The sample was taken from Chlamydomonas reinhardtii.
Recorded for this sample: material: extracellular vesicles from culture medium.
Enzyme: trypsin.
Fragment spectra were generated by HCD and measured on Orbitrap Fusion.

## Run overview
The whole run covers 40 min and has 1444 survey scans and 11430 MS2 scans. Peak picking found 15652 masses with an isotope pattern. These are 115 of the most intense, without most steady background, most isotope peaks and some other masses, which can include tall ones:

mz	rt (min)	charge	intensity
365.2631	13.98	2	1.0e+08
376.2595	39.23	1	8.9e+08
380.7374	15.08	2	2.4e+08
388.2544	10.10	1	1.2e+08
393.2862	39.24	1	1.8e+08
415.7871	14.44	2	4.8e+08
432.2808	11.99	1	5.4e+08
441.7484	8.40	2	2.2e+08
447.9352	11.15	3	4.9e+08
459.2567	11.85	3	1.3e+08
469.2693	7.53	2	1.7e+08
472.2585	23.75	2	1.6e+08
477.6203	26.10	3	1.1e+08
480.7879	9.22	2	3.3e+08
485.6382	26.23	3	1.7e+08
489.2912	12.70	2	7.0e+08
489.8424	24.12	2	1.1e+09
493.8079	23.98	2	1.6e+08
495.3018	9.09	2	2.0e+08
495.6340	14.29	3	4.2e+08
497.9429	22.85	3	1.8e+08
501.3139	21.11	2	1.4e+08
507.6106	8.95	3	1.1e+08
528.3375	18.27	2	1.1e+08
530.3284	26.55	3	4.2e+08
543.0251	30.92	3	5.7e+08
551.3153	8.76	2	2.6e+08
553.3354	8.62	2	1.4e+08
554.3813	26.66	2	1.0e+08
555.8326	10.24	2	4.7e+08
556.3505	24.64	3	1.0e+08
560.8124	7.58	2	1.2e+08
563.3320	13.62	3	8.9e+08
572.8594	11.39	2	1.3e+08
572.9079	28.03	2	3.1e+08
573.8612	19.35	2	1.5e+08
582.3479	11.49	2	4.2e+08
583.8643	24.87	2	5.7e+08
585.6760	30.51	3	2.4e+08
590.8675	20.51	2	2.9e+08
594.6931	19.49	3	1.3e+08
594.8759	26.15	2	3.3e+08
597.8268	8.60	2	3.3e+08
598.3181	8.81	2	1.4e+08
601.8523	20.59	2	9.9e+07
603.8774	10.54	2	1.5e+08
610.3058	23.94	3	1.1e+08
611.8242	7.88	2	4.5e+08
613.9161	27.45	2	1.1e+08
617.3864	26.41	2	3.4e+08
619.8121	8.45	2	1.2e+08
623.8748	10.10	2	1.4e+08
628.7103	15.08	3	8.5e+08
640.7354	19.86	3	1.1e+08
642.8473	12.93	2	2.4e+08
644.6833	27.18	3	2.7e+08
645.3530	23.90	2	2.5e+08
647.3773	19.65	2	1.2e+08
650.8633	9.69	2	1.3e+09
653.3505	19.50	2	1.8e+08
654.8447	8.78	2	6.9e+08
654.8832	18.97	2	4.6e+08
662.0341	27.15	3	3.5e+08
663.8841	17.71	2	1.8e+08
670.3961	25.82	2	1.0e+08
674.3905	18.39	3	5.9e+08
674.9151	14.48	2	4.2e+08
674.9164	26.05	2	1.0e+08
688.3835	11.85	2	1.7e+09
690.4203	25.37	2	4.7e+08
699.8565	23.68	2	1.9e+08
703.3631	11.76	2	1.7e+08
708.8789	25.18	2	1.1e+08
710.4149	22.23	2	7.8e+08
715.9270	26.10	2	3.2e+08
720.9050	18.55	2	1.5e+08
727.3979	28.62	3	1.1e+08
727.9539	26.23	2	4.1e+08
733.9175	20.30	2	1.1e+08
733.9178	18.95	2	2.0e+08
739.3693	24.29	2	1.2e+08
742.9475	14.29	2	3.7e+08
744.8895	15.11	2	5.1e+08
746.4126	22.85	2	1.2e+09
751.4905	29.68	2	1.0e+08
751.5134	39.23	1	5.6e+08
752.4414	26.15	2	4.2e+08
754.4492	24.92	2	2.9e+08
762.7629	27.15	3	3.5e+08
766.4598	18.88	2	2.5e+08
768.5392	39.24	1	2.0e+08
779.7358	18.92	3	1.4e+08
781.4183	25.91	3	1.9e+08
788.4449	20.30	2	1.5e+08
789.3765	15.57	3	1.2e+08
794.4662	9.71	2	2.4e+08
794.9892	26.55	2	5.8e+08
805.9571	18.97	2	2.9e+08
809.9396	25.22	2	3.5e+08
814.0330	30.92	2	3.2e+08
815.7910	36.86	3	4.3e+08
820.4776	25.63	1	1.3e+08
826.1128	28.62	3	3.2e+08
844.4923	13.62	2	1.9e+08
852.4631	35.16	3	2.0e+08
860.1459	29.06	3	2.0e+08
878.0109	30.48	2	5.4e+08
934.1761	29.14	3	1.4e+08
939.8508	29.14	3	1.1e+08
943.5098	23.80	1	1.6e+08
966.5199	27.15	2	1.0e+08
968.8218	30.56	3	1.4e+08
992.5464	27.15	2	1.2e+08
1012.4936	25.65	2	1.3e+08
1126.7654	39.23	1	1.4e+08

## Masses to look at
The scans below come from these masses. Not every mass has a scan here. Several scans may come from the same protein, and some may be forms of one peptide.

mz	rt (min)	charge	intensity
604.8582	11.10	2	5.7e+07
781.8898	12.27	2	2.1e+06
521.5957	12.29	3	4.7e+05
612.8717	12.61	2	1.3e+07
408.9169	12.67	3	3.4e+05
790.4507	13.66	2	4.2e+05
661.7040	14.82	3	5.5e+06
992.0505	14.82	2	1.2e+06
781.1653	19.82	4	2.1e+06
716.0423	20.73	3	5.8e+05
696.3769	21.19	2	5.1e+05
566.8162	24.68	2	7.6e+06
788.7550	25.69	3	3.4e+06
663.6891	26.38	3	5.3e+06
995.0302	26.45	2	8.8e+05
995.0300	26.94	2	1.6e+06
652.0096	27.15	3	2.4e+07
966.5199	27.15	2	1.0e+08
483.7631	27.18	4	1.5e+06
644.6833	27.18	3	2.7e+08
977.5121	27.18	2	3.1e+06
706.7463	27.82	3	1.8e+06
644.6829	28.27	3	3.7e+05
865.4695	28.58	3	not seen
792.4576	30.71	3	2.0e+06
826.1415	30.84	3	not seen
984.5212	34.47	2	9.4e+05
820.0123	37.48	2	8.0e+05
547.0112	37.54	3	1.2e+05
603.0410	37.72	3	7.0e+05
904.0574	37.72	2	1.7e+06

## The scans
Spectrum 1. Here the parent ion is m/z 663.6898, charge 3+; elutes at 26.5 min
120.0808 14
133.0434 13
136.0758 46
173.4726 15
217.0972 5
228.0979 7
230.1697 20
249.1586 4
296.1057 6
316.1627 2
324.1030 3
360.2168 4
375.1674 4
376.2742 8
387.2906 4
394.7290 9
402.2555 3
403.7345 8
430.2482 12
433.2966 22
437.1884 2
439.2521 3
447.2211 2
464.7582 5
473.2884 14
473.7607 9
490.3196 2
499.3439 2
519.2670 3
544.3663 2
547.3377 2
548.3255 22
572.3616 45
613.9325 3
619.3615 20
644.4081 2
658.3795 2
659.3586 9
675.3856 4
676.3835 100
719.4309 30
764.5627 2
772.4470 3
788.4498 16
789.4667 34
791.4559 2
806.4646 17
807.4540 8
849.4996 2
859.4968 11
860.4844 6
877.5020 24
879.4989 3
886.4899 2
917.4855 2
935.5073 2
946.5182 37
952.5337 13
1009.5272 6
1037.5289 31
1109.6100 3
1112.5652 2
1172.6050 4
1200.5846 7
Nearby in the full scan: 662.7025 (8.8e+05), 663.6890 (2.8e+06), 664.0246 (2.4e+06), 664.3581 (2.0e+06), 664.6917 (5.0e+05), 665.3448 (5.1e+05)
Assigned peaks:
376.2742	y1 +K(tmt)
548.3255	y2 +D(cam)
619.3615	y3 +A
676.3835	y4 +G
789.4667	y5 +L
952.5337	y6 +Y
1112.5652	y7 +C(cam)
402.2555	b2 +(tmt)-TA
473.2884	b3 +A
572.3616	b4 +V
719.4309	b5 +F
806.4646	b6 +S
877.5020	b7 +A
1037.5289	b8 +C(cam)
1200.5846	b9 +Y
658.3795	y4-H2O
659.3586	y4-NH3
772.4470	y5-NH3
935.5073	y6-NH3
788.4498	b6-H2O
859.4968	b7-H2O
544.3663	a4
849.4996	a7
1172.6050	a9
296.1057	internal-C(cam)Y-CO
324.1030	internal-C(cam)Y
437.1884	internal-C(cam)YL
120.0808	imm(F)
133.0434	imm(C(cam))
136.0758	imm(Y)
230.1697	tag ion
Candidate peptides:
1) (tmt)-TAAVFSAC(cam)YLGAD(cam)K(tmt), 0.90
Protein: Uncharacterized protein (CHLRE_09g392867v5, A0A2K3DCH9)

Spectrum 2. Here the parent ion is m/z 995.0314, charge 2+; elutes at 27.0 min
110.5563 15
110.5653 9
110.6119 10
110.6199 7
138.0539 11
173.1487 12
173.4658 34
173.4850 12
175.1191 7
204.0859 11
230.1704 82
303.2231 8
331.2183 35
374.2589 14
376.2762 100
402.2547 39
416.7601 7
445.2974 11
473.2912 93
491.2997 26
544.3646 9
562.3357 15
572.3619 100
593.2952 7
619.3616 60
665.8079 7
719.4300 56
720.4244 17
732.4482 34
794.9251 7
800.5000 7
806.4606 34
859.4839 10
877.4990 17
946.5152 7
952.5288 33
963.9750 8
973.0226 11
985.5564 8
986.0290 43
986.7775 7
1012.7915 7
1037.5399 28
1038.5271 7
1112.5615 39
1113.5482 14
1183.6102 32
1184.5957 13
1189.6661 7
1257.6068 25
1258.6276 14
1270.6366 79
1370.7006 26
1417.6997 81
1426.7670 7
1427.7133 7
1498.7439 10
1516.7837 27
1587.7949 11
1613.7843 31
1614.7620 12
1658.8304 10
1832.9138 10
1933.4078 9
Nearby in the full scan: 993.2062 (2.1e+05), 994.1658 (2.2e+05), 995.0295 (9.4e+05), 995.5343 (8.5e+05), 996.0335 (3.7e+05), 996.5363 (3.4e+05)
Same neutral mass and time as scan 1, whose b4, b5, b6, b7, b8, y3, y6 and y7 recur. So this is probably the same peptide, though this scan can't settle it alone.
Assigned peaks: none made
Candidate peptides: unidentified

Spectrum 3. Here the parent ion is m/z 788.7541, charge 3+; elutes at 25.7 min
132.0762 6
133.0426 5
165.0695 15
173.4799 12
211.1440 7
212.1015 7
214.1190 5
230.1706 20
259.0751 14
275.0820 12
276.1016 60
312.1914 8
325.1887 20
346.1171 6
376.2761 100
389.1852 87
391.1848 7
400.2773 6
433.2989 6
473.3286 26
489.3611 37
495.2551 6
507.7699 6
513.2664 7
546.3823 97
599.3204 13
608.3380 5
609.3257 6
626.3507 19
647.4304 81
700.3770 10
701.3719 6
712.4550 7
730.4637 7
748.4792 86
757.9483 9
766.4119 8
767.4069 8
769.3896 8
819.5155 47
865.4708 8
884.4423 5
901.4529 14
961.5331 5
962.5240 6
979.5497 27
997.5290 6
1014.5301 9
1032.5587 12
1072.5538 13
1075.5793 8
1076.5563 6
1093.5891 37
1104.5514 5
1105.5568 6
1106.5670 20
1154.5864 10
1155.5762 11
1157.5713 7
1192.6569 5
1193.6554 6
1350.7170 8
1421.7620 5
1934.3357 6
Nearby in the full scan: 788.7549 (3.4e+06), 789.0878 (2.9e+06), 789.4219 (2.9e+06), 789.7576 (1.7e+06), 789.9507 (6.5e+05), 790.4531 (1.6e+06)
Assigned peaks:
376.2761	y1 +K(tmt)
489.3611	y2 +I
546.3823	y3 +G
647.4304	y4 +T
748.4792	y5 +T
819.5155	y6 +A
979.5497	y7 +C(cam)
1093.5891	y8 +N
1192.6569	y9 +V
1350.7170	y11 +GT
276.1016	b2 +M(ox)Q
389.1852	b3 +L
599.3204	b5 +PL
700.3770	b6 +T
901.4529	b8 +SN
1014.5301	b9 +L
730.4637	y5-H2O
961.5331	y7-H2O
962.5240	y7-NH3
1075.5793	y8-H2O
1076.5563	y8-NH3
212.1015	b2-CH4SO
259.0751	b2-NH3
325.1887	b3-CH4SO
769.3896	b7-H2O
1154.5864	b11-H2O
1155.5762	b11-NH3
211.1440	internal-LP
214.1190	internal-VN
275.0820	internal-NC(cam)
312.1914	internal-PLT
346.1171	internal-NC(cam)A
513.2664	internal-PLTSN
626.3507	internal-PLTSNL
133.0426	imm(C(cam))
230.1706	tag ion
1193.6554	y9 M+1
Candidate peptides:
1) M(ox)QLPLTSNLGTVNC(cam)ATTGIK(tmt), 0.99
Protein: Uncharacterized protein (CHLRE_09g392867v5, A0A2K3DCH9)

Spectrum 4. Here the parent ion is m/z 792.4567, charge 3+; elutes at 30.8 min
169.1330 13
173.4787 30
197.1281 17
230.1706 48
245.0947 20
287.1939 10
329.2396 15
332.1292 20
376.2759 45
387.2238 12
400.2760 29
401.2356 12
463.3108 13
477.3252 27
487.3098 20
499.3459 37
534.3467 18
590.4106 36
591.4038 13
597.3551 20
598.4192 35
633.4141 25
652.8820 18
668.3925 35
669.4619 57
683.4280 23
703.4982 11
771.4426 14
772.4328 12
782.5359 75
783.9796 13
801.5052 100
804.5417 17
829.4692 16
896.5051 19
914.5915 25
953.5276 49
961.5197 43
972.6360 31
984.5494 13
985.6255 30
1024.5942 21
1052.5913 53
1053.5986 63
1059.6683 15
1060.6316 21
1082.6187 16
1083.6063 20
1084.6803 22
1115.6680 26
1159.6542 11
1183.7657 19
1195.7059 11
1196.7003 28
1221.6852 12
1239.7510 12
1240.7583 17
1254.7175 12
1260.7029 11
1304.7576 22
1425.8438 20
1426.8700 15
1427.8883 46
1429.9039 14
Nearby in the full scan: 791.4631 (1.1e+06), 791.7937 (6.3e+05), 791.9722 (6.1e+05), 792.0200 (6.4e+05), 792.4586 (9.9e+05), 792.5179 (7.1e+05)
Assigned peaks:
376.2759	y1 +K(tmt)
534.3467	y3 +SA
633.4141	y4 +V
1115.6680	y9
896.5051	y15++
287.1939	b1 +(tmt)-G
487.3098	b3 +SI
683.4280	b5 +PV
961.5197	b7 +YD
1159.6542	b9 +VV
1260.7029	b10 +T
230.1706	tag ion
Candidate peptides:
1) (tmt)-GSIPVYDVVTPGQSIVSAK(tmt), 0.98
Protein: Uncharacterized protein (CHLRE_09g392867v5, A0A2K3DCH9)

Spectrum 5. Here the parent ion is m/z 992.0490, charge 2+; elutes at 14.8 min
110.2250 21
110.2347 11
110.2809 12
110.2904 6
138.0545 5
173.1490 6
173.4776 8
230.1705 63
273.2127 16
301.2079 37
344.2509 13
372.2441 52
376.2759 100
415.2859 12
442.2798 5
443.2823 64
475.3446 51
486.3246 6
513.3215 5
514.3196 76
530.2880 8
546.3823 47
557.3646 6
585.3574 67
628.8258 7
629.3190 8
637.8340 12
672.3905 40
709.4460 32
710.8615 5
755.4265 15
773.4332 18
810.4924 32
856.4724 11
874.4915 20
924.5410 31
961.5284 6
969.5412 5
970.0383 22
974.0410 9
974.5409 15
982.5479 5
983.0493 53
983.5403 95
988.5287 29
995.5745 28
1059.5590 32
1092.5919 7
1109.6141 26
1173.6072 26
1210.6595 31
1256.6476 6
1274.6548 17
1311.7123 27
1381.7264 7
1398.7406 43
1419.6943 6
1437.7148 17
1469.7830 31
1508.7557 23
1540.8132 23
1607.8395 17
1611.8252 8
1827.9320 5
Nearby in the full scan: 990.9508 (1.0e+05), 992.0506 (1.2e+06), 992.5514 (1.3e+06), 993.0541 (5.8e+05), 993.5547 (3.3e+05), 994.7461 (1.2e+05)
Assigned peaks:
376.2759	y1 +K(tmt)
475.3446	y2 +V
546.3823	y3 +A
709.4460	y4 +Y
810.4924	y5 +T
924.5410	y6 +N
995.5745	y7 +A
1109.6141	y8 +N
1210.6595	y9 +T
1311.7123	y10 +T
1398.7406	y11 +S
1469.7830	y12 +A
1540.8132	y13 +A
301.2079	b1 +(tmt)-A
372.2441	b2 +A
443.2823	b3 +A
514.3196	b4 +A
585.3574	b5 +A
672.3905	b6 +S
773.4332	b7 +T
874.4915	b8 +T
988.5287	b9 +N
1059.5590	b10 +A
1173.6072	b11 +N
1274.6548	b12 +T
1437.7148	b13 +Y
1508.7557	b14 +A
1607.8395	b15 +V
1092.5919	y8-NH3
1381.7264	y11-NH3
755.4265	b7-H2O
856.4724	b8-H2O
1256.6476	b12-H2O
1419.6943	b13-H2O
273.2127	a1
344.2509	a2
415.2859	a3
486.3246	a4
557.3646	a5
983.0493	prec-H2O++
983.5403	prec-NH3++
230.1705	tag ion
Candidate peptides:
1) (tmt)-AAAAASTTNANTYAVK(tmt), 0.99
Protein: Uncharacterized protein (CHLRE_09g392867v5, A0A2K3DCH9)

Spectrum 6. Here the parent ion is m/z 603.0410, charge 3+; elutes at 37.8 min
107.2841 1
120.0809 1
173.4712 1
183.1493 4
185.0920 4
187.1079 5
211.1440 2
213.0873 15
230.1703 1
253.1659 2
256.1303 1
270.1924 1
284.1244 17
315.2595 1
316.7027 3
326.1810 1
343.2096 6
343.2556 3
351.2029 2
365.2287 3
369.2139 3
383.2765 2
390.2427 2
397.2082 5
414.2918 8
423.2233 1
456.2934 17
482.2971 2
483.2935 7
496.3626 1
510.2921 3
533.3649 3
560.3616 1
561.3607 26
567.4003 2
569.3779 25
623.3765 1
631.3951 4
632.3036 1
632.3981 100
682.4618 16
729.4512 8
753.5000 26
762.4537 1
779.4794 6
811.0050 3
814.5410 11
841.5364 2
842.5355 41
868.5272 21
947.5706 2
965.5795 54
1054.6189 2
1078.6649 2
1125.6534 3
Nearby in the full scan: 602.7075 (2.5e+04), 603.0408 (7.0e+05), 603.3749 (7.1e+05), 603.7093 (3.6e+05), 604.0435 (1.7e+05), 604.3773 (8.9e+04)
Assigned peaks:
187.1079	y2 +PA
343.2096	y3 +R
456.2934	y4 +I
569.3779	y5 +L
682.4618	y6 +L
753.5000	y7 +A
868.5272	y8 +D
965.5795	y9 +P
483.2935	y9++
1078.6649	y10 +L
343.2556	b1 +(tmt)-L
414.2918	b2 +A
561.3607	b3 +F
632.3981	b4 +A
729.4512	b5 +P
842.5355	b6 +L
1054.6189	b8 +PD
1125.6534	b9 +A
811.0050	b13++
326.1810	y3-NH3
947.5706	y9-H2O
315.2595	a1
533.3649	a3
814.5410	a6
183.1493	internal-PL-CO
185.0920	internal-PD-CO
211.1440	internal-PL
213.0873	internal-PD
270.1924	internal-IR
284.1244	internal-PDA
383.2765	internal-LIR
397.2082	internal-LPDA
423.2233	internal-PLPD
496.3626	internal-LLIR
510.2921	internal-PDALL
623.3765	internal-PDALLI
120.0809	imm(F)
230.1703	tag ion
Candidate peptides:
1) (tmt)-LAFAPLPDALLIRPA, 0.99
Protein: Uncharacterized protein (CHLRE_09g392867v5, A0A2K3DCH9)

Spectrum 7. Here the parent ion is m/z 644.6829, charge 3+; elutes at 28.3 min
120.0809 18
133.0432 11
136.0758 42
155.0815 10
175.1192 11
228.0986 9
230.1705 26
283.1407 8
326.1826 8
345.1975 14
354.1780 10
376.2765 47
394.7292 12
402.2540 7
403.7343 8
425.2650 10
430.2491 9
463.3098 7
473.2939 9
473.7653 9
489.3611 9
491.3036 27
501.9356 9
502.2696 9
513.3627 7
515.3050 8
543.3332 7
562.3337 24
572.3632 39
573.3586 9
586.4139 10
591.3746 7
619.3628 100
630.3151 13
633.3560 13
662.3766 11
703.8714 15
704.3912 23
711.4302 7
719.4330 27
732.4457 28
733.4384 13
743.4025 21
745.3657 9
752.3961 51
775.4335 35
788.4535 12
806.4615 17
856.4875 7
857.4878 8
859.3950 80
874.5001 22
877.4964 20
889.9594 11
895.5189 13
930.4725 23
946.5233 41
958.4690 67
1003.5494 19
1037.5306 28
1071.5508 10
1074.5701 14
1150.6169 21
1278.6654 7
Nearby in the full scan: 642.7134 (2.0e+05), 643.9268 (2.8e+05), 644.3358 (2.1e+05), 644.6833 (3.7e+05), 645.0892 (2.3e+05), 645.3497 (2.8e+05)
Against scan 1, the neutral mass is about 57.02 Da lighter. The peaks in common include that scan's b2, b3, b4, b5, b6, b7, b8 and y1. Moved by the same mass: scan 1's y2 to 491.3036, y3 to 562.3337, y4 to 619.3628, y5 to 732.4457, y6 to 895.5189.
Assigned peaks:
376.2765	y1 +K(tmt)
491.3036	y2 +D
562.3337	y3 +A
619.3628	y4 +G
732.4457	y5 +L
895.5189	y6 +Y
402.2540	b2 +(tmt)-TA
473.2939	b3 +A
572.3632	b4 +V
719.4330	b5 +F
806.4615	b6 +S
877.4964	b7 +A
1037.5306	b8 +C(cam)
788.4535	b6-H2O
120.0809	imm(F)
133.0432	imm(C(cam))
136.0758	imm(Y)
230.1705	tag ion
Candidate peptides:
1) (tmt)-TAAVFSAC(cam)YLGADK(tmt), 0.99
Protein: Uncharacterized protein (CHLRE_09g392867v5, A0A2K3DCH9)

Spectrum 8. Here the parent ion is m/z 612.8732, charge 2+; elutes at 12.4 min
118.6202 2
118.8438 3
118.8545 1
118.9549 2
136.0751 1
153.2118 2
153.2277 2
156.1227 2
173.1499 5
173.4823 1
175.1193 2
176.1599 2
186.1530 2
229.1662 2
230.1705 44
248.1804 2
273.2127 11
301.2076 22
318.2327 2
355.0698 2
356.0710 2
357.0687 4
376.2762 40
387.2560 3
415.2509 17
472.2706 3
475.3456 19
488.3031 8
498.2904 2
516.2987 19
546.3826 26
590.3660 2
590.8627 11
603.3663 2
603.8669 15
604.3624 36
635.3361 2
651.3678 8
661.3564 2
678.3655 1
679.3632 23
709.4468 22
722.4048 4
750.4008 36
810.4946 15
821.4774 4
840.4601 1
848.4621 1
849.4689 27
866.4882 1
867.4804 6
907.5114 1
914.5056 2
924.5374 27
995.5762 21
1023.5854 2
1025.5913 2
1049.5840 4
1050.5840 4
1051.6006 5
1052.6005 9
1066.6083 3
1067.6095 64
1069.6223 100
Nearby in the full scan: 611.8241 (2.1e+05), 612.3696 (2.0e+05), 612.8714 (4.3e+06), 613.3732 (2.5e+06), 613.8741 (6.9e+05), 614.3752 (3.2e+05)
Against scan 5, the neutral mass is about 758.35 Da lighter. The peaks in common include that scan's b1, y1, y2, y3, y4, y5 and y6. Shifted by that mass: scan 5's b11 to 415.2509 (b2 here), b12 to 516.2987 (b3 here), b13 to 679.3632 (b4 here), b14 to 750.4008 (b5 here), b15 to 849.4689 (b6 here).
Assigned peaks:
376.2762	y1 +K(tmt)
475.3456	y2 +V
546.3826	y3 +A
709.4468	y4 +Y
810.4946	y5 +T
924.5374	y6 +N
301.2076	b1 +(tmt)-A
415.2509	b2 +N
516.2987	b3 +T
679.3632	b4 +Y
750.4008	b5 +A
849.4689	b6 +V
907.5114	y6-NH3
498.2904	b3-H2O
661.3564	b4-H2O
273.2127	a1
387.2560	a2
488.3031	a3
651.3678	a4
722.4048	a5
821.4774	a6
603.8669	prec-H2O++
604.3624	prec-NH3++
136.0751	imm(Y)
230.1705	tag ion
Candidate peptides:
1) (tmt)-ANTYAVK(tmt), 0.99
Protein: Uncharacterized protein (CHLRE_09g392867v5, A0A2K3DCH9)

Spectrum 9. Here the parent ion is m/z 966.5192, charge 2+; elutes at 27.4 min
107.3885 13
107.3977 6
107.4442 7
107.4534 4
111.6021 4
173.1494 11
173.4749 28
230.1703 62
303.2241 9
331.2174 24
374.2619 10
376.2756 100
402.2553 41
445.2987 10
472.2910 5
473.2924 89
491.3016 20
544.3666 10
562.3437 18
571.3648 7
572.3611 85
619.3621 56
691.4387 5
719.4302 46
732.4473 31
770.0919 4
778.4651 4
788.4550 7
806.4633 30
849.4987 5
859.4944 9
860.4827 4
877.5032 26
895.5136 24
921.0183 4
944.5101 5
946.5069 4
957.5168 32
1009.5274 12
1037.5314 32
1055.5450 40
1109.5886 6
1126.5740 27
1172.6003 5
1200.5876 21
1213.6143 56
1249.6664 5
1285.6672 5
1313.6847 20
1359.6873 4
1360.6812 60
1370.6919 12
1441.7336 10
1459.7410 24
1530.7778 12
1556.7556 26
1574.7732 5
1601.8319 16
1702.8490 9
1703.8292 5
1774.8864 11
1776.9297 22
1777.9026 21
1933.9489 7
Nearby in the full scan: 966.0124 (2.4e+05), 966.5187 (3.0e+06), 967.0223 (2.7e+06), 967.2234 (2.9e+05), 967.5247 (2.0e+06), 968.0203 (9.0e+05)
The same neutral mass as scan 7, at another charge. The peaks in common include scan 7's b7, b8, y1, y2, y3, y4, y5 and y6.
Assigned peaks:
376.2756	y1 +K(tmt)
491.3016	y2 +D
562.3437	y3 +A
619.3621	y4 +G
732.4473	y5 +L
895.5136	y6 +Y
1055.5450	y7 +C(cam)
1126.5740	y8 +A
1213.6143	y9 +S
1360.6812	y10 +F
1459.7410	y11 +V
1530.7778	y12 +A
1601.8319	y13 +A
331.2174	b1 +(tmt)-T
402.2553	b2 +A
473.2924	b3 +A
572.3611	b4 +V
719.4302	b5 +F
806.4633	b6 +S
877.5032	b7 +A
1037.5314	b8 +C(cam)
1200.5876	b9 +Y
1313.6847	b10 +L
1370.6919	b11 +G
1441.7336	b12 +A
1556.7556	b13 +D
788.4550	b6-H2O
859.4944	b7-H2O
303.2241	a1
374.2619	a2
445.2987	a3
544.3666	a4
691.4387	a5
778.4651	a6
849.4987	a7
1172.6003	a9
957.5168	prec-H2O++
230.1703	tag ion
Candidate peptides:
1) (tmt)-TAAVFSAC(cam)YLGADK(tmt), 0.99
Protein: Uncharacterized protein (CHLRE_09g392867v5, A0A2K3DCH9)

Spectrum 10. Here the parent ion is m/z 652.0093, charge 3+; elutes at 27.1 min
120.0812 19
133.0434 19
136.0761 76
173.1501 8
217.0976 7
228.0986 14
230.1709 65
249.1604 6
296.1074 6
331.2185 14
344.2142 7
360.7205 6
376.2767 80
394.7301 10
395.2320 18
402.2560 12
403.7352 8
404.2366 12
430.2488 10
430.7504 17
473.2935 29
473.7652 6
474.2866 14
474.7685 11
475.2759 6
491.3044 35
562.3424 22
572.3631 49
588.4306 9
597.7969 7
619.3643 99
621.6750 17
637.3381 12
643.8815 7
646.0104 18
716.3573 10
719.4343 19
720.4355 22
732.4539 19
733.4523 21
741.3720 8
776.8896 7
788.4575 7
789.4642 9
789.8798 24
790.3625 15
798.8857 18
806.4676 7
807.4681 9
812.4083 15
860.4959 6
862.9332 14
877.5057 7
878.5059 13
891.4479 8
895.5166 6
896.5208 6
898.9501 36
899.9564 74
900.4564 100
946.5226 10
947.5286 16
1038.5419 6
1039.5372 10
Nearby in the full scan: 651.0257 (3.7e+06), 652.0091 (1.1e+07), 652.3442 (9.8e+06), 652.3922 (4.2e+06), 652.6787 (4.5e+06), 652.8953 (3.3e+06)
Assigned peaks: none made
Candidate peptides: no reliable match

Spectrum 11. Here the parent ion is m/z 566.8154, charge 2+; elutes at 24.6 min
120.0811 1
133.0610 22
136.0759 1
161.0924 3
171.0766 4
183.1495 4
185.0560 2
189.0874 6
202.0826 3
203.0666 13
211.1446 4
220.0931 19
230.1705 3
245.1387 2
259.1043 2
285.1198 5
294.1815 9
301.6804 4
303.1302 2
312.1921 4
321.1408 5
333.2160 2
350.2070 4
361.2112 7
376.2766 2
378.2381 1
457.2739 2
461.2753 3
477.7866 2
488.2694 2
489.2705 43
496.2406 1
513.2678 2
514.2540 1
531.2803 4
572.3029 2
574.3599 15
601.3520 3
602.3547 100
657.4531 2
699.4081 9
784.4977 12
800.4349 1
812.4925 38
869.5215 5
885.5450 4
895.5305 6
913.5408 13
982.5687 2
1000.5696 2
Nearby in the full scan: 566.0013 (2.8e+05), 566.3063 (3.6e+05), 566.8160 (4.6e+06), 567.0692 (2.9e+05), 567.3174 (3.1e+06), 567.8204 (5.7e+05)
Assigned peaks:
133.0610	y1 +N
220.0931	y2 +S
321.1408	y3 +T
531.2803	y5 +PL
361.2112	b1 +(tmt)-M
489.2705	b2 +Q
602.3547	b3 +L
699.4081	b4 +P
812.4925	b5 +L
913.5408	b6 +T
1000.5696	b7 +S
202.0826	y2-H2O
203.0666	y2-NH3
303.1302	y3-H2O
513.2678	y5-H2O
514.2540	y5-NH3
895.5305	b6-H2O
982.5687	b7-H2O
333.2160	a1
461.2753	a2
574.3599	a3
784.4977	a5
885.5450	a6
161.0924	internal-TS-CO
171.0766	internal-TS-H2O
183.1495	internal-LP-CO
189.0874	internal-TS
211.1446	internal-LP
294.1815	internal-PLT-H2O
312.1921	internal-PLT
230.1705	tag ion
Candidate peptides:
1) (tmt)-MQLPLTSN, 0.99
Protein: Uncharacterized protein (CHLRE_09g392867v5, A0A2K3DCH9)

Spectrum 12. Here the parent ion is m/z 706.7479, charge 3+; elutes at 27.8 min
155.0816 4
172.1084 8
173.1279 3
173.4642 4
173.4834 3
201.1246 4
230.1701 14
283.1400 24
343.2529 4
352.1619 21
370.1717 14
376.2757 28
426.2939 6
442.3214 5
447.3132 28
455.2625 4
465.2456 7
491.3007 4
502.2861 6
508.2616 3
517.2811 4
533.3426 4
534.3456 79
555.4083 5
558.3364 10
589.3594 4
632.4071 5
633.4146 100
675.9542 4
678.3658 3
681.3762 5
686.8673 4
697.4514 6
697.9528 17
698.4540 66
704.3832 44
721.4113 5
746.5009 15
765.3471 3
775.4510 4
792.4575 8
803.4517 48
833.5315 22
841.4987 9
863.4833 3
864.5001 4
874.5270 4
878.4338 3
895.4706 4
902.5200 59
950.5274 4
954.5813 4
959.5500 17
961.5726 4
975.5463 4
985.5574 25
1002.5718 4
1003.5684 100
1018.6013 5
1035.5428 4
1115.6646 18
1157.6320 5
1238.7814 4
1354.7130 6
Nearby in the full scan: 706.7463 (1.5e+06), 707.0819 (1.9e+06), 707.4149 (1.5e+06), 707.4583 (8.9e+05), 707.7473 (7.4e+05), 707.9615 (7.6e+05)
Relative to scan 4, the neutral mass is about 257.13 Da lighter. Shared peaks include that scan's y1, y3, y4 and y9. Moved by the same mass: scan 4's b5 to 426.2939 (b2 here), b7 to 704.3832 (b4 here), b9 to 902.5200 (b6 here), b10 to 1003.5684 (b7 here).
Assigned peaks:
376.2757	y1 +K(tmt)
447.3132	y2 +A
534.3456	y3 +S
633.4146	y4 +V
746.5009	y5 +I
833.5315	y6 +S
1115.6646	y9 +PGQ
558.3364	y9++
426.2939	b2 +(tmt)-PV
589.3594	b3 +Y
704.3832	b4 +D
803.4517	b5 +V
902.5200	b6 +V
1003.5684	b7 +T
985.5574	b7-H2O
1354.7130	b11-H2O
874.5270	a6
155.0816	internal-PG
173.1279	internal-VT-CO
201.1246	internal-VT
283.1400	internal-PGQ
370.1717	internal-PGQS
230.1701	tag ion
Candidate peptides:
1) (tmt)-PVYDVVTPGQSIVSAK(tmt), 0.99
Protein: Uncharacterized protein (CHLRE_09g392867v5, A0A2K3DCH9)

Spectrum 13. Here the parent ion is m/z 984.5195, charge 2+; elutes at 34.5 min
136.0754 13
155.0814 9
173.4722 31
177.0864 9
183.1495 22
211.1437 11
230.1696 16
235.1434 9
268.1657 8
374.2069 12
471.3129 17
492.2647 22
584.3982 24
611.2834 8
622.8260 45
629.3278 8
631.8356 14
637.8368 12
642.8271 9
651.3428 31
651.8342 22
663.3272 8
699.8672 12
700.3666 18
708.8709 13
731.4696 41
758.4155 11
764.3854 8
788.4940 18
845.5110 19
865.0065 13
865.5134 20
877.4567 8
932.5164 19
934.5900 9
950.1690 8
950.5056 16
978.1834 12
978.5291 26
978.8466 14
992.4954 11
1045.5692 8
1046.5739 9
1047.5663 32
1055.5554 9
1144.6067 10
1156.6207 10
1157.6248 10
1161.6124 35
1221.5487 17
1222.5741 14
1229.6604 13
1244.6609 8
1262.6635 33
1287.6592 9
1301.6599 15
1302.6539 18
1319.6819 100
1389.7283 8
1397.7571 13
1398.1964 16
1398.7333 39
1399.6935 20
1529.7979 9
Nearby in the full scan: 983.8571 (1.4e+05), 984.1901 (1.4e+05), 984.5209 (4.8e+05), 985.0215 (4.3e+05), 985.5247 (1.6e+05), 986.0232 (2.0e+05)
Assigned peaks:
177.0864	y2 +TG
471.3129	b2 +(tmt)-LQ
584.3982	b3 +L
731.4696	b4 +F
788.4940	b5 +G
845.5110	b6 +G
1047.5663	b8 +SD
1161.6124	b9 +N
1262.6635	b10 +T
1319.6819	b11 +G
1529.7979	b13 +PL
1244.6609	b10-H2O
1301.6599	b11-H2O
1302.6539	b11-NH3
1398.7333	b12-H2O
1399.6935	b12-NH3
155.0814	internal-GP
183.1495	internal-PL-CO
211.1437	internal-PL
268.1657	internal-GPL
374.2069	internal-PLY
136.0754	imm(Y)
230.1696	tag ion
Candidate peptides:
1) (tmt)-LQLFGGSDNTGPLYVTG, 0.99
Protein: Uncharacterized protein (CHLRE_09g392867v5, A0A2K3DCH9)

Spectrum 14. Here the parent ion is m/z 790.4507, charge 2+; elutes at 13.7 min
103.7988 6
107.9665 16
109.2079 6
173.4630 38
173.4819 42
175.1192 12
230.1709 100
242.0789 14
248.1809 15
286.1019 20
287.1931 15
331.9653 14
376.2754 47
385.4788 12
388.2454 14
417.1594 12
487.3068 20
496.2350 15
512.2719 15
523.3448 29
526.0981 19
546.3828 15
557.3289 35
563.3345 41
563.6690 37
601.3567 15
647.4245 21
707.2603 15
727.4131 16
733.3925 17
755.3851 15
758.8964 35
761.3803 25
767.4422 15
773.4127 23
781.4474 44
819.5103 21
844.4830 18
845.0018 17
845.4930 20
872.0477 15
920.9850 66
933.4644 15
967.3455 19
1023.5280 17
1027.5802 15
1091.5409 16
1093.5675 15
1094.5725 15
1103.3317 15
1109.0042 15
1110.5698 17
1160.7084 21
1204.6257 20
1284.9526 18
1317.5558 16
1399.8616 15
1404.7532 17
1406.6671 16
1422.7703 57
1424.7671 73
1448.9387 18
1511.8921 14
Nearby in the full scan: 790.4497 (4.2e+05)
Against scan 3, this peptide measures about 784.35 Da lighter. The peaks in common include scan 3's y1, y3, y4, y6 and y8.
Assigned peaks:
376.2754	y1 +K(tmt)
546.3828	y3 +GI
647.4245	y4 +T
819.5103	y6 +AT
1093.5675	y8 +NC(cam)
287.1931	b1 +(tmt)-G
388.2454	b2 +T
487.3068	b3 +V
601.3567	b4 +N
761.3803	b5 +C(cam)
933.4644	b7 +AT
1091.5409	b9 +TG
1204.6257	b10 +I
781.4474	prec-H2O++
230.1709	tag ion
1094.5725	y8 M+1
Candidate peptides:
1) (tmt)-GTVNC(cam)ATTGIK(tmt), 0.99
Protein: Uncharacterized protein (CHLRE_09g392867v5, A0A2K3DCH9)

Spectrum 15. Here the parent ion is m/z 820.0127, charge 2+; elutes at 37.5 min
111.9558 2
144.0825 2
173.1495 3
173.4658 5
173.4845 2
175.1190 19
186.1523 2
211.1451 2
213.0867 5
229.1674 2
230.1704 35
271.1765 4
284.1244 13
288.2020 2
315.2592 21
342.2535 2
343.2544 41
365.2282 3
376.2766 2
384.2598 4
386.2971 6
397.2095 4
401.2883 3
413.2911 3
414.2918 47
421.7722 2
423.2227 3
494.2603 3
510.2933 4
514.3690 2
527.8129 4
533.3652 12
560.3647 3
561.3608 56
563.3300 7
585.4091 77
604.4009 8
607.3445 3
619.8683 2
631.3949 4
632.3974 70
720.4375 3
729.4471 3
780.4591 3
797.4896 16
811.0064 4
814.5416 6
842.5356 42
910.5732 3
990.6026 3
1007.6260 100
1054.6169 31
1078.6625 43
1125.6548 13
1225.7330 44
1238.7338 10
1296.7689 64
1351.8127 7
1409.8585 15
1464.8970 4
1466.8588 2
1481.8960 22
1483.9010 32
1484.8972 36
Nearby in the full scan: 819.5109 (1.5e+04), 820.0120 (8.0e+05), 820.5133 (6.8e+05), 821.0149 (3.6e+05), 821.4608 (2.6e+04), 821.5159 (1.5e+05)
Against scan 6, this peptide measures about 168.09 Da lighter. Recurring here: scan 6's b1, b2, b3, b4, b5, b6, b8 and b9. Moved by the same mass: scan 6's y3 to 175.1190 (y1 here), y4 to 288.2020 (y2 here), y5 to 401.2883 (y3 here), y6 to 514.3690 (y4 here), y7 to 585.4091 (y5 here).
Assigned peaks:
175.1190	y1 +R
288.2020	y2 +I
401.2883	y3 +L
514.3690	y4 +L
585.4091	y5 +A
797.4896	y7 +PD
910.5732	y8 +L
1007.6260	y9 +P
1078.6625	y10 +A
1225.7330	y11 +F
1296.7689	y12 +A
343.2544	b1 +(tmt)-L
414.2918	b2 +A
561.3608	b3 +F
632.3974	b4 +A
729.4471	b5 +P
842.5356	b6 +L
1054.6169	b8 +PD
1125.6548	b9 +A
1238.7338	b10 +L
1351.8127	b11 +L
1464.8970	b12 +I
271.1765	y2-NH3
384.2598	y3-NH3
780.4591	y7-NH3
990.6026	y9-NH3
315.2592	a1
386.2971	a2
533.3652	a3
604.4009	a4
814.5416	a6
811.0064	prec-H2O++
211.1451	internal-PL
213.0867	internal-PD
284.1244	internal-PDA
397.2095	internal-LPDA
423.2227	internal-PLPD
494.2603	internal-PLPDA
510.2933	internal-PDALL
607.3445	internal-PLPDAL
230.1704	tag ion
Candidate peptides:
1) (tmt)-LAFAPLPDALLIR, 0.99
Protein: Uncharacterized protein (CHLRE_09g392867v5, A0A2K3DCH9)

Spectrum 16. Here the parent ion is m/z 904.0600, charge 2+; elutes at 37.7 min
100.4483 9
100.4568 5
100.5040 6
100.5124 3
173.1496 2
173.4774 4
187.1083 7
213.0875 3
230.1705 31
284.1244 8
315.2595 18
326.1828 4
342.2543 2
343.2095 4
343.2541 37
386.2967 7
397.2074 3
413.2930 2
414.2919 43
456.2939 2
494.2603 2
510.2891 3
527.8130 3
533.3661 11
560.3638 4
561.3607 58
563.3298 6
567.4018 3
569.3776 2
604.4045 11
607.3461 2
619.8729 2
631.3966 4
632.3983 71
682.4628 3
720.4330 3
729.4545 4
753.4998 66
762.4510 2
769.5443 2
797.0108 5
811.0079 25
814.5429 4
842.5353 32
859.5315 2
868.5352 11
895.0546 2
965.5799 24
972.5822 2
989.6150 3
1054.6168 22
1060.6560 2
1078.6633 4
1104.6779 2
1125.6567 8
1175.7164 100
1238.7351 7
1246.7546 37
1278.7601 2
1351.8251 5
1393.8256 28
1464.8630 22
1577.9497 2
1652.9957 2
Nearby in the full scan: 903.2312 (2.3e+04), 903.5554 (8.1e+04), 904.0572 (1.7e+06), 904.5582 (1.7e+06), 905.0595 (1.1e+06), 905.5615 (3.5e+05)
The same neutral mass as scan 6, at another charge and at about the same time. The peaks in common include that scan's y3, y4, y5, y6, y7, y8, y9 and y10.
Assigned peaks:
187.1083	y2 +PA
343.2095	y3 +R
456.2939	y4 +I
569.3776	y5 +L
682.4628	y6 +L
753.4998	y7 +A
868.5352	y8 +D
965.5799	y9 +P
1078.6633	y10 +L
1175.7164	y11 +P
1246.7546	y12 +A
1393.8256	y13 +F
1464.8630	y14 +A
343.2541	b1 +(tmt)-L
414.2919	b2 +A
561.3607	b3 +F
632.3983	b4 +A
729.4545	b5 +P
842.5353	b6 +L
1054.6168	b8 +PD
1125.6567	b9 +A
1238.7351	b10 +L
1351.8251	b11 +L
811.0079	b13++ +IR
859.5315	b14++ +P
326.1828	y3-NH3
1060.6560	y10-H2O
315.2595	a1
386.2967	a2
533.3661	a3
604.4045	a4
814.5429	a6
895.0546	prec-H2O++
213.0875	internal-PD
284.1244	internal-PDA
397.2074	internal-LPDA
494.2603	internal-PLPDA
607.3461	internal-PLPDAL
230.1705	tag ion
Candidate peptides:
1) (tmt)-LAFAPLPDALLIRPA, 0.99
Protein: Uncharacterized protein (CHLRE_09g392867v5, A0A2K3DCH9)

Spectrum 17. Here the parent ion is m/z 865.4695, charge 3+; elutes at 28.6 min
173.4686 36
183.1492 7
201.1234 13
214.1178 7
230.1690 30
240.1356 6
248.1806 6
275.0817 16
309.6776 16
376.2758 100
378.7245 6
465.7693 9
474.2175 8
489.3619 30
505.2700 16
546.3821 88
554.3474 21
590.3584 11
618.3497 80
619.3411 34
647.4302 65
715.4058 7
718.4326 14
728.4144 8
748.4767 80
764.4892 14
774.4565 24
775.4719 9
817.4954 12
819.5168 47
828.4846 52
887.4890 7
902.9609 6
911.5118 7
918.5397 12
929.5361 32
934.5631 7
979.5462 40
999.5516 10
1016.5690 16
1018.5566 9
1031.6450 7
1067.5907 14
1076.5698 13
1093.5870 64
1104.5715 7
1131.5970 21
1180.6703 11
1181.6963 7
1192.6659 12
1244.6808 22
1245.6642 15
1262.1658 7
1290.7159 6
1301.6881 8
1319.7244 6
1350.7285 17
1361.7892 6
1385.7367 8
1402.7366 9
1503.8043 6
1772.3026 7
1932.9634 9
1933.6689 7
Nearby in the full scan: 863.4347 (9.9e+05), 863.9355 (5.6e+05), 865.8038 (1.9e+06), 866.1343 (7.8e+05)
Compared with scan 3, this peptide measures about 230.15 Da heavier. Shared peaks include scan 3's y3, y4, y5, y6, y7, y8, y9 and y11. Shifted by that mass: scan 3's b8 to 1131.5970, b9 to 1244.6808.
Assigned peaks:
376.2758	y1 +K(tmt)
489.3619	y2 +I
546.3821	y3 +G
647.4302	y4 +T
748.4767	y5 +T
819.5168	y6 +A
979.5462	y7 +C(cam)
1093.5870	y8 +N
1192.6659	y9 +V
1350.7285	y11 +GT
505.2700	b2 +(tmt)-M(ox)Q
618.3497	b3 +L
715.4058	b4 +P
828.4846	b5 +L
929.5361	b6 +T
1016.5690	b7 +S
1131.5970	b8 +N(deam)
1244.6808	b9 +L
1301.6881	b10 +G
1402.7366	b11 +T
1076.5698	y8-NH3
554.3474	b3-CH4SO
764.4892	b5-CH4SO
999.5516	b7-NH3
1067.5907	b8-CH4SO
1385.7367	b11-NH3
590.3584	a3
201.1234	internal-TV
214.1178	internal-VN
275.0817	internal-NC(cam)
230.1690	tag ion
Candidate peptides:
1) (tmt)-M(ox)QLPLTSN(deam)LGTVNC(cam)ATTGIK(tmt), 0.99
Protein: Uncharacterized protein (CHLRE_09g392867v5, A0A2K3DCH9)

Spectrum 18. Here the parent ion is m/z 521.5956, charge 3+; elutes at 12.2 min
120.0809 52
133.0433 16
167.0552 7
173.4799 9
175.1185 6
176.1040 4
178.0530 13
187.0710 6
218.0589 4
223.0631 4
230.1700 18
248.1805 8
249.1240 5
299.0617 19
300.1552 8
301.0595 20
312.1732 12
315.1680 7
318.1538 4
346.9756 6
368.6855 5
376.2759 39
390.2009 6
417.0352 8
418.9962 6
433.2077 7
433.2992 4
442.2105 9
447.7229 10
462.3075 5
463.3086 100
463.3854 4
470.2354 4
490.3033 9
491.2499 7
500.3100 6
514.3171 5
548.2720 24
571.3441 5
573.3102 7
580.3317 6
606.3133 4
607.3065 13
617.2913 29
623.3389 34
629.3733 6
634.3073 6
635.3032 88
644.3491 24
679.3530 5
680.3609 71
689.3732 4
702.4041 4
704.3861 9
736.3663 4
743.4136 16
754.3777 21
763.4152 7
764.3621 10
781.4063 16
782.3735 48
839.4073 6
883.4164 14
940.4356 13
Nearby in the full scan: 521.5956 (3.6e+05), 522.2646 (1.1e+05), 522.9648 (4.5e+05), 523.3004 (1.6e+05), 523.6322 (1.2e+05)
Assigned peaks:
376.2759	y1 +K(tmt)
463.3086	y2 +S
623.3389	y3 +C(cam)
312.1732	y3++
680.3609	y4 +G
781.4063	y5 +T
390.2009	b1 +(tmt)-C(cam)
491.2499	b2 +T
548.2720	b3 +G
635.3032	b4 +S
782.3735	b5 +F
883.4164	b6 +T
940.4356	b7 +G
606.3133	y3-NH3
617.2913	b4-H2O
764.3621	b5-H2O
607.3065	a4
754.3777	a5
218.0589	internal-GC(cam)
249.1240	internal-FT
120.0809	imm(F)
133.0433	imm(C(cam))
230.1700	tag ion
Candidate peptides:
1) (tmt)-C(cam)TGSFTGC(cam)SK(tmt), 0.99
Protein: Uncharacterized protein (CHLRE_09g392867v5, A0A2K3DCH9)

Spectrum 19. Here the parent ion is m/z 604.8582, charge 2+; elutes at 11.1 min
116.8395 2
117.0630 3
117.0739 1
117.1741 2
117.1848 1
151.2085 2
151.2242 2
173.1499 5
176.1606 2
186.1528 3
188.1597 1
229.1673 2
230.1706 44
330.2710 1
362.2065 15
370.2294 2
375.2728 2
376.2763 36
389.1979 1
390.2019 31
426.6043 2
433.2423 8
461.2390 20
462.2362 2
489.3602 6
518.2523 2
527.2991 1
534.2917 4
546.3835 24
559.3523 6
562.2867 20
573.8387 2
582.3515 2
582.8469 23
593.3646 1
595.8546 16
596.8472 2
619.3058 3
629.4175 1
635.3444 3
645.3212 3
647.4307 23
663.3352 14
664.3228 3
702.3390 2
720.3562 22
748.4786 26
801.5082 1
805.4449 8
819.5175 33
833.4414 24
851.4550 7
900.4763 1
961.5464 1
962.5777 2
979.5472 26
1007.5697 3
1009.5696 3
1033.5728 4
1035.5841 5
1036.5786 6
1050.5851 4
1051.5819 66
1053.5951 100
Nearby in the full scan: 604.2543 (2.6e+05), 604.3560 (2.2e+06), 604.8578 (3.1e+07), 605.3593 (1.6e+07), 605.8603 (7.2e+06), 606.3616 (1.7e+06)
Compared with scan 14, the neutral mass is about 371.18 Da lighter. Recurring here: that scan's y1, y3, y4 and y6. Shifted by that mass: that scan's b5 to 390.2019 (b1 here), b7 to 562.2867 (b3 here), b9 to 720.3562 (b5 here), b10 to 833.4414 (b6 here).
Assigned peaks:
376.2763	y1 +K(tmt)
489.3602	y2 +I
546.3835	y3 +G
647.4307	y4 +T
748.4786	y5 +T
819.5175	y6 +A
390.2019	b1 +(tmt)-C(cam)
461.2390	b2 +A
562.2867	b3 +T
663.3352	b4 +T
720.3562	b5 +G
833.4414	b6 +I
629.4175	y4-H2O
801.5082	y6-H2O
645.3212	b4-H2O
702.3390	b5-H2O
362.2065	a1
433.2423	a2
534.2917	a3
635.3444	a4
805.4449	a6
595.8546	prec-H2O++
230.1706	tag ion
Candidate peptides:
1) (tmt)-C(cam)ATTGIK(tmt), 0.99
Protein: Uncharacterized protein (CHLRE_09g392867v5, A0A2K3DCH9)

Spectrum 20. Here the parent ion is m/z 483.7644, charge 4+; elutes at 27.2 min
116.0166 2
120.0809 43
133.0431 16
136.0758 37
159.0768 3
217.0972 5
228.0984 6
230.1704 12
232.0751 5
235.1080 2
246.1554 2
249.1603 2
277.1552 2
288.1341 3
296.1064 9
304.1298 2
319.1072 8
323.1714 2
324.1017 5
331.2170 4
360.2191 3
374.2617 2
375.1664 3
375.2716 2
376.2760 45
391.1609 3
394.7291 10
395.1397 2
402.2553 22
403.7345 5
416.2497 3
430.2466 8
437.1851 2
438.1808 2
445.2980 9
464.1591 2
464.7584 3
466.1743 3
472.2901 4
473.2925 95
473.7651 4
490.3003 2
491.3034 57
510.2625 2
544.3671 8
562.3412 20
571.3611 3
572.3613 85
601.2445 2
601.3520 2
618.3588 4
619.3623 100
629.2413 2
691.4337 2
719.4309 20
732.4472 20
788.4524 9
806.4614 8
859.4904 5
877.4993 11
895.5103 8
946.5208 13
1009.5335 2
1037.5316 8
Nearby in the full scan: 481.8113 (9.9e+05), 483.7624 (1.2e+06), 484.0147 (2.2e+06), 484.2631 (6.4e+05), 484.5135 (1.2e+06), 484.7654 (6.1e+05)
The same neutral mass as scan 7, at another charge. The peaks in common include scan 7's b7, b8, y1, y2, y3, y4, y5 and y6.
Assigned peaks:
376.2760	y1 +K(tmt)
491.3034	y2 +D
246.1554	y2++
562.3412	y3 +A
619.3623	y4 +G
732.4472	y5 +L
895.5103	y6 +Y
331.2170	b1 +(tmt)-T
402.2553	b2 +A
473.2925	b3 +A
572.3613	b4 +V
719.4309	b5 +F
806.4614	b6 +S
877.4993	b7 +A
1037.5316	b8 +C(cam)
601.3520	y4-H2O
788.4524	b6-H2O
859.4904	b7-H2O
374.2617	a2
445.2980	a3
544.3671	a4
691.4337	a5
1009.5335	a8
159.0768	internal-SA
217.0972	internal-FS-H2O
232.0751	internal-AC(cam)
235.1080	internal-FS
249.1603	internal-YL-CO
277.1552	internal-YL
296.1064	internal-C(cam)Y-CO
319.1072	internal-SAC(cam)
324.1017	internal-C(cam)Y
395.1397	internal-AC(cam)Y
437.1851	internal-C(cam)YL
466.1743	internal-FSAC(cam)
120.0809	imm(F)
133.0431	imm(C(cam))
136.0758	imm(Y)
230.1704	tag ion
Candidate peptides:
1) (tmt)-TAAVFSAC(cam)YLGADK(tmt), 0.99
Protein: Uncharacterized protein (CHLRE_09g392867v5, A0A2K3DCH9)

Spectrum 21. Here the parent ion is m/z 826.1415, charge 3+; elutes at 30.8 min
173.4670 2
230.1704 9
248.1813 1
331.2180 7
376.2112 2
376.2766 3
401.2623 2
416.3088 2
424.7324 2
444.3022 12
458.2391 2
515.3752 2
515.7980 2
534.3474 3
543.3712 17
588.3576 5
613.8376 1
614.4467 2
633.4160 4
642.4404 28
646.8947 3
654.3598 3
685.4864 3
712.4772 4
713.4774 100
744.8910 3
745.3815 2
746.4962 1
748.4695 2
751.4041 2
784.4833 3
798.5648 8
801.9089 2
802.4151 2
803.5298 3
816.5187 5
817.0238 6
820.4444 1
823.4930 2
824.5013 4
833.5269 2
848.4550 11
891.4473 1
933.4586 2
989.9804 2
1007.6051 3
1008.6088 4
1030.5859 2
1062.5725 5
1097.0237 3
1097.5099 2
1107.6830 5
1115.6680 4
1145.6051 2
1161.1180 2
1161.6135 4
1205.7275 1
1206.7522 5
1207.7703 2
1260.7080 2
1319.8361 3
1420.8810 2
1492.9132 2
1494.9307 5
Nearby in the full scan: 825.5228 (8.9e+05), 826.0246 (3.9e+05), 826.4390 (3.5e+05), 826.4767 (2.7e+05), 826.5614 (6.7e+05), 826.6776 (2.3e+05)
Compared with scan 4, this peptide measures about 101.05 Da heavier. Shared peaks include that scan's y1, y3, y4 and y9. Moved by the same mass: that scan's b3 to 588.3576 (b4 here), b5 to 784.4833 (b6 here), b7 to 1062.5725 (b8 here), b9 to 1260.7080 (b10 here).
Assigned peaks:
376.2766	y1 +K(tmt)
534.3474	y3 +SA
633.4160	y4 +V
746.4962	y5 +I
833.5269	y6 +S
1115.6680	y9 +PGQ
331.2180	b1 +(tmt)-T
588.3576	b4 +GSI
784.4833	b6 +PV
1062.5725	b8 +YD
1260.7080	b10 +VV
230.1704	tag ion
Candidate peptides:
1) (tmt)-TGSIPVYDVVTPGQSIVSAK(tmt), 0.90
Protein: Uncharacterized protein (CHLRE_09g392867v5, A0A2K3DCH9)

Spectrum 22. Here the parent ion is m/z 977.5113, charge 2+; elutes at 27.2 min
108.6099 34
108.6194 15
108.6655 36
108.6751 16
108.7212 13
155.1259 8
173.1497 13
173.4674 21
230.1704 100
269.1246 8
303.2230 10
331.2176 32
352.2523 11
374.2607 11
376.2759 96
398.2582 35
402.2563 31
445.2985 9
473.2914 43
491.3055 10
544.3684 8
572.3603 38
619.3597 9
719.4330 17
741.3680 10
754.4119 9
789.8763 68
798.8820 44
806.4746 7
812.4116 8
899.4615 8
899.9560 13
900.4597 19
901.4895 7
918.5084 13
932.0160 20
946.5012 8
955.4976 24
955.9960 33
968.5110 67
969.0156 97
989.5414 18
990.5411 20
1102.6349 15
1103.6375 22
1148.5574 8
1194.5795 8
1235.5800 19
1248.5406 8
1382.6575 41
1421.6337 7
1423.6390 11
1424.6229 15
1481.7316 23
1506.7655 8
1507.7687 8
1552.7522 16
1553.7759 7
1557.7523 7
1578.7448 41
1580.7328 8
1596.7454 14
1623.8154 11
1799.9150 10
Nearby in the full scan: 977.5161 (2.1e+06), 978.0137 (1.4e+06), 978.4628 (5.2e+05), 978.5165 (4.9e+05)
Assigned peaks: none made
Candidate peptides: none found

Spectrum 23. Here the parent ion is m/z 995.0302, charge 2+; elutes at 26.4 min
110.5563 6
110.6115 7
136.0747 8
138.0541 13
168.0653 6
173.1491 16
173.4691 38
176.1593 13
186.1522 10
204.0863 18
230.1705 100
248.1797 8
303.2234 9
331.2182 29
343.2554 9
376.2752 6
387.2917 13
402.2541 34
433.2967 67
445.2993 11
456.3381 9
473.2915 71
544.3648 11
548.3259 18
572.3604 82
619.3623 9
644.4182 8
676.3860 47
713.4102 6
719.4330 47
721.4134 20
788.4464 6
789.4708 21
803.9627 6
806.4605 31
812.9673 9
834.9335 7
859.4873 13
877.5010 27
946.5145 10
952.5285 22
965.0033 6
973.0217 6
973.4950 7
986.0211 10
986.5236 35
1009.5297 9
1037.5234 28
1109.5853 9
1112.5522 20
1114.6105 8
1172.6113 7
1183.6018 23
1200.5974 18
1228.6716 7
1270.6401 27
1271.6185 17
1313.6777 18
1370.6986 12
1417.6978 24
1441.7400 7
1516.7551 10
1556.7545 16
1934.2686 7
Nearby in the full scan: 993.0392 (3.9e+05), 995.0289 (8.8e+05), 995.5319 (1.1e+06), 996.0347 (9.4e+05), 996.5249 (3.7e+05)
The same neutral mass as scan 1, in a different charge state and at about the same time. The peaks in common include that scan's b9, y1, y2, y3, y4, y5, y6 and y7.
Assigned peaks:
376.2752	y1 +K(tmt)
548.3259	y2 +D(cam)
619.3623	y3 +A
676.3860	y4 +G
789.4708	y5 +L
952.5285	y6 +Y
1112.5522	y7 +C(cam)
1183.6018	y8 +A
1270.6401	y9 +S
1417.6978	y10 +F
1516.7551	y11 +V
331.2182	b1 +(tmt)-T
402.2541	b2 +A
473.2915	b3 +A
572.3604	b4 +V
719.4330	b5 +F
806.4605	b6 +S
877.5010	b7 +A
1037.5234	b8 +C(cam)
1200.5974	b9 +Y
1313.6777	b10 +L
1370.6986	b11 +G
1441.7400	b12 +A
788.4464	b6-H2O
859.4873	b7-H2O
303.2234	a1
445.2993	a3
544.3648	a4
1009.5297	a8
986.0211	prec-H2O++
986.5236	prec-NH3++
136.0747	imm(Y)
230.1705	tag ion
Candidate peptides:
1) (tmt)-TAAVFSAC(cam)YLGAD(cam)K(tmt), 0.90
Protein: Uncharacterized protein (CHLRE_09g392867v5, A0A2K3DCH9)

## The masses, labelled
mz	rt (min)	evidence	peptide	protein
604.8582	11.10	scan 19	(tmt)-C(cam)ATTGIK(tmt)	Uncharacterized protein (A0A2K3DCH9)
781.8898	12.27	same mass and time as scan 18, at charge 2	(tmt)-C(cam)TGSFTGC(cam)SK(tmt)	Uncharacterized protein (A0A2K3DCH9)
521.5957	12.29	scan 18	(tmt)-C(cam)TGSFTGC(cam)SK(tmt)	Uncharacterized protein (A0A2K3DCH9)
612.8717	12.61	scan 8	(tmt)-ANTYAVK(tmt)	Uncharacterized protein (A0A2K3DCH9)
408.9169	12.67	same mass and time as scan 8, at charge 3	(tmt)-ANTYAVK(tmt)	Uncharacterized protein (A0A2K3DCH9)
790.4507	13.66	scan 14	(tmt)-GTVNC(cam)ATTGIK(tmt)	Uncharacterized protein (A0A2K3DCH9)
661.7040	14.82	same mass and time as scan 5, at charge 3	(tmt)-AAAAASTTNANTYAVK(tmt)	Uncharacterized protein (A0A2K3DCH9)
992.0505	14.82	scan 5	(tmt)-AAAAASTTNANTYAVK(tmt)	Uncharacterized protein (A0A2K3DCH9)
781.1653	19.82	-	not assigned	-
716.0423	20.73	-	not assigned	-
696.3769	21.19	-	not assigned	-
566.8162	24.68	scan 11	(tmt)-MQLPLTSN	Uncharacterized protein (A0A2K3DCH9)
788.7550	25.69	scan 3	M(ox)QLPLTSNLGTVNC(cam)ATTGIK(tmt)	Uncharacterized protein (A0A2K3DCH9)
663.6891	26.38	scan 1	(tmt)-TAAVFSAC(cam)YLGAD(cam)K(tmt)	Uncharacterized protein (A0A2K3DCH9)
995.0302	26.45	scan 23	(tmt)-TAAVFSAC(cam)YLGAD(cam)K(tmt)	Uncharacterized protein (A0A2K3DCH9)
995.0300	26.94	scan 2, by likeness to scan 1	(tmt)-TAAVFSAC(cam)YLGAD(cam)K(tmt)	Uncharacterized protein (A0A2K3DCH9)
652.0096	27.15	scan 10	not assigned	-
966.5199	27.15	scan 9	(tmt)-TAAVFSAC(cam)YLGADK(tmt)	Uncharacterized protein (A0A2K3DCH9)
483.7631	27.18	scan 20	(tmt)-TAAVFSAC(cam)YLGADK(tmt)	Uncharacterized protein (A0A2K3DCH9)
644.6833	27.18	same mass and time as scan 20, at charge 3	(tmt)-TAAVFSAC(cam)YLGADK(tmt)	Uncharacterized protein (A0A2K3DCH9)
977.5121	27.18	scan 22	not assigned	-
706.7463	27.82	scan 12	(tmt)-PVYDVVTPGQSIVSAK(tmt)	Uncharacterized protein (A0A2K3DCH9)
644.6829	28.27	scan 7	(tmt)-TAAVFSAC(cam)YLGADK(tmt)	Uncharacterized protein (A0A2K3DCH9)
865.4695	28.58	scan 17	(tmt)-M(ox)QLPLTSN(deam)LGTVNC(cam)ATTGIK(tmt)	Uncharacterized protein (A0A2K3DCH9)
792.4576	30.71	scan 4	(tmt)-GSIPVYDVVTPGQSIVSAK(tmt)	Uncharacterized protein (A0A2K3DCH9)
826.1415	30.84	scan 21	(tmt)-TGSIPVYDVVTPGQSIVSAK(tmt)	Uncharacterized protein (A0A2K3DCH9)
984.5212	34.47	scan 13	(tmt)-LQLFGGSDNTGPLYVTG	Uncharacterized protein (A0A2K3DCH9)
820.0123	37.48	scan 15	(tmt)-LAFAPLPDALLIR	Uncharacterized protein (A0A2K3DCH9)
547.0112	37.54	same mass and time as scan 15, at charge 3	(tmt)-LAFAPLPDALLIR	Uncharacterized protein (A0A2K3DCH9)
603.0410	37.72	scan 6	(tmt)-LAFAPLPDALLIRPA	Uncharacterized protein (A0A2K3DCH9)
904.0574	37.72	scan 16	(tmt)-LAFAPLPDALLIRPA	Uncharacterized protein (A0A2K3DCH9)

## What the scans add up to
- Scans 1, 3, 4, 5, 6, 7, 8, 9, 11, 12, 13, 14, 15, 16, 17, 18, 19, 20, 21 and 23: 14 peptides of Uncharacterized protein (CHLRE_09g392867v5, A0A2K3DCH9). These scans cover residues 2134-2143, 2290-2303, 2311-2326, 2349-2363, 2380-2399 and 2461-2495 of its 4389 residues.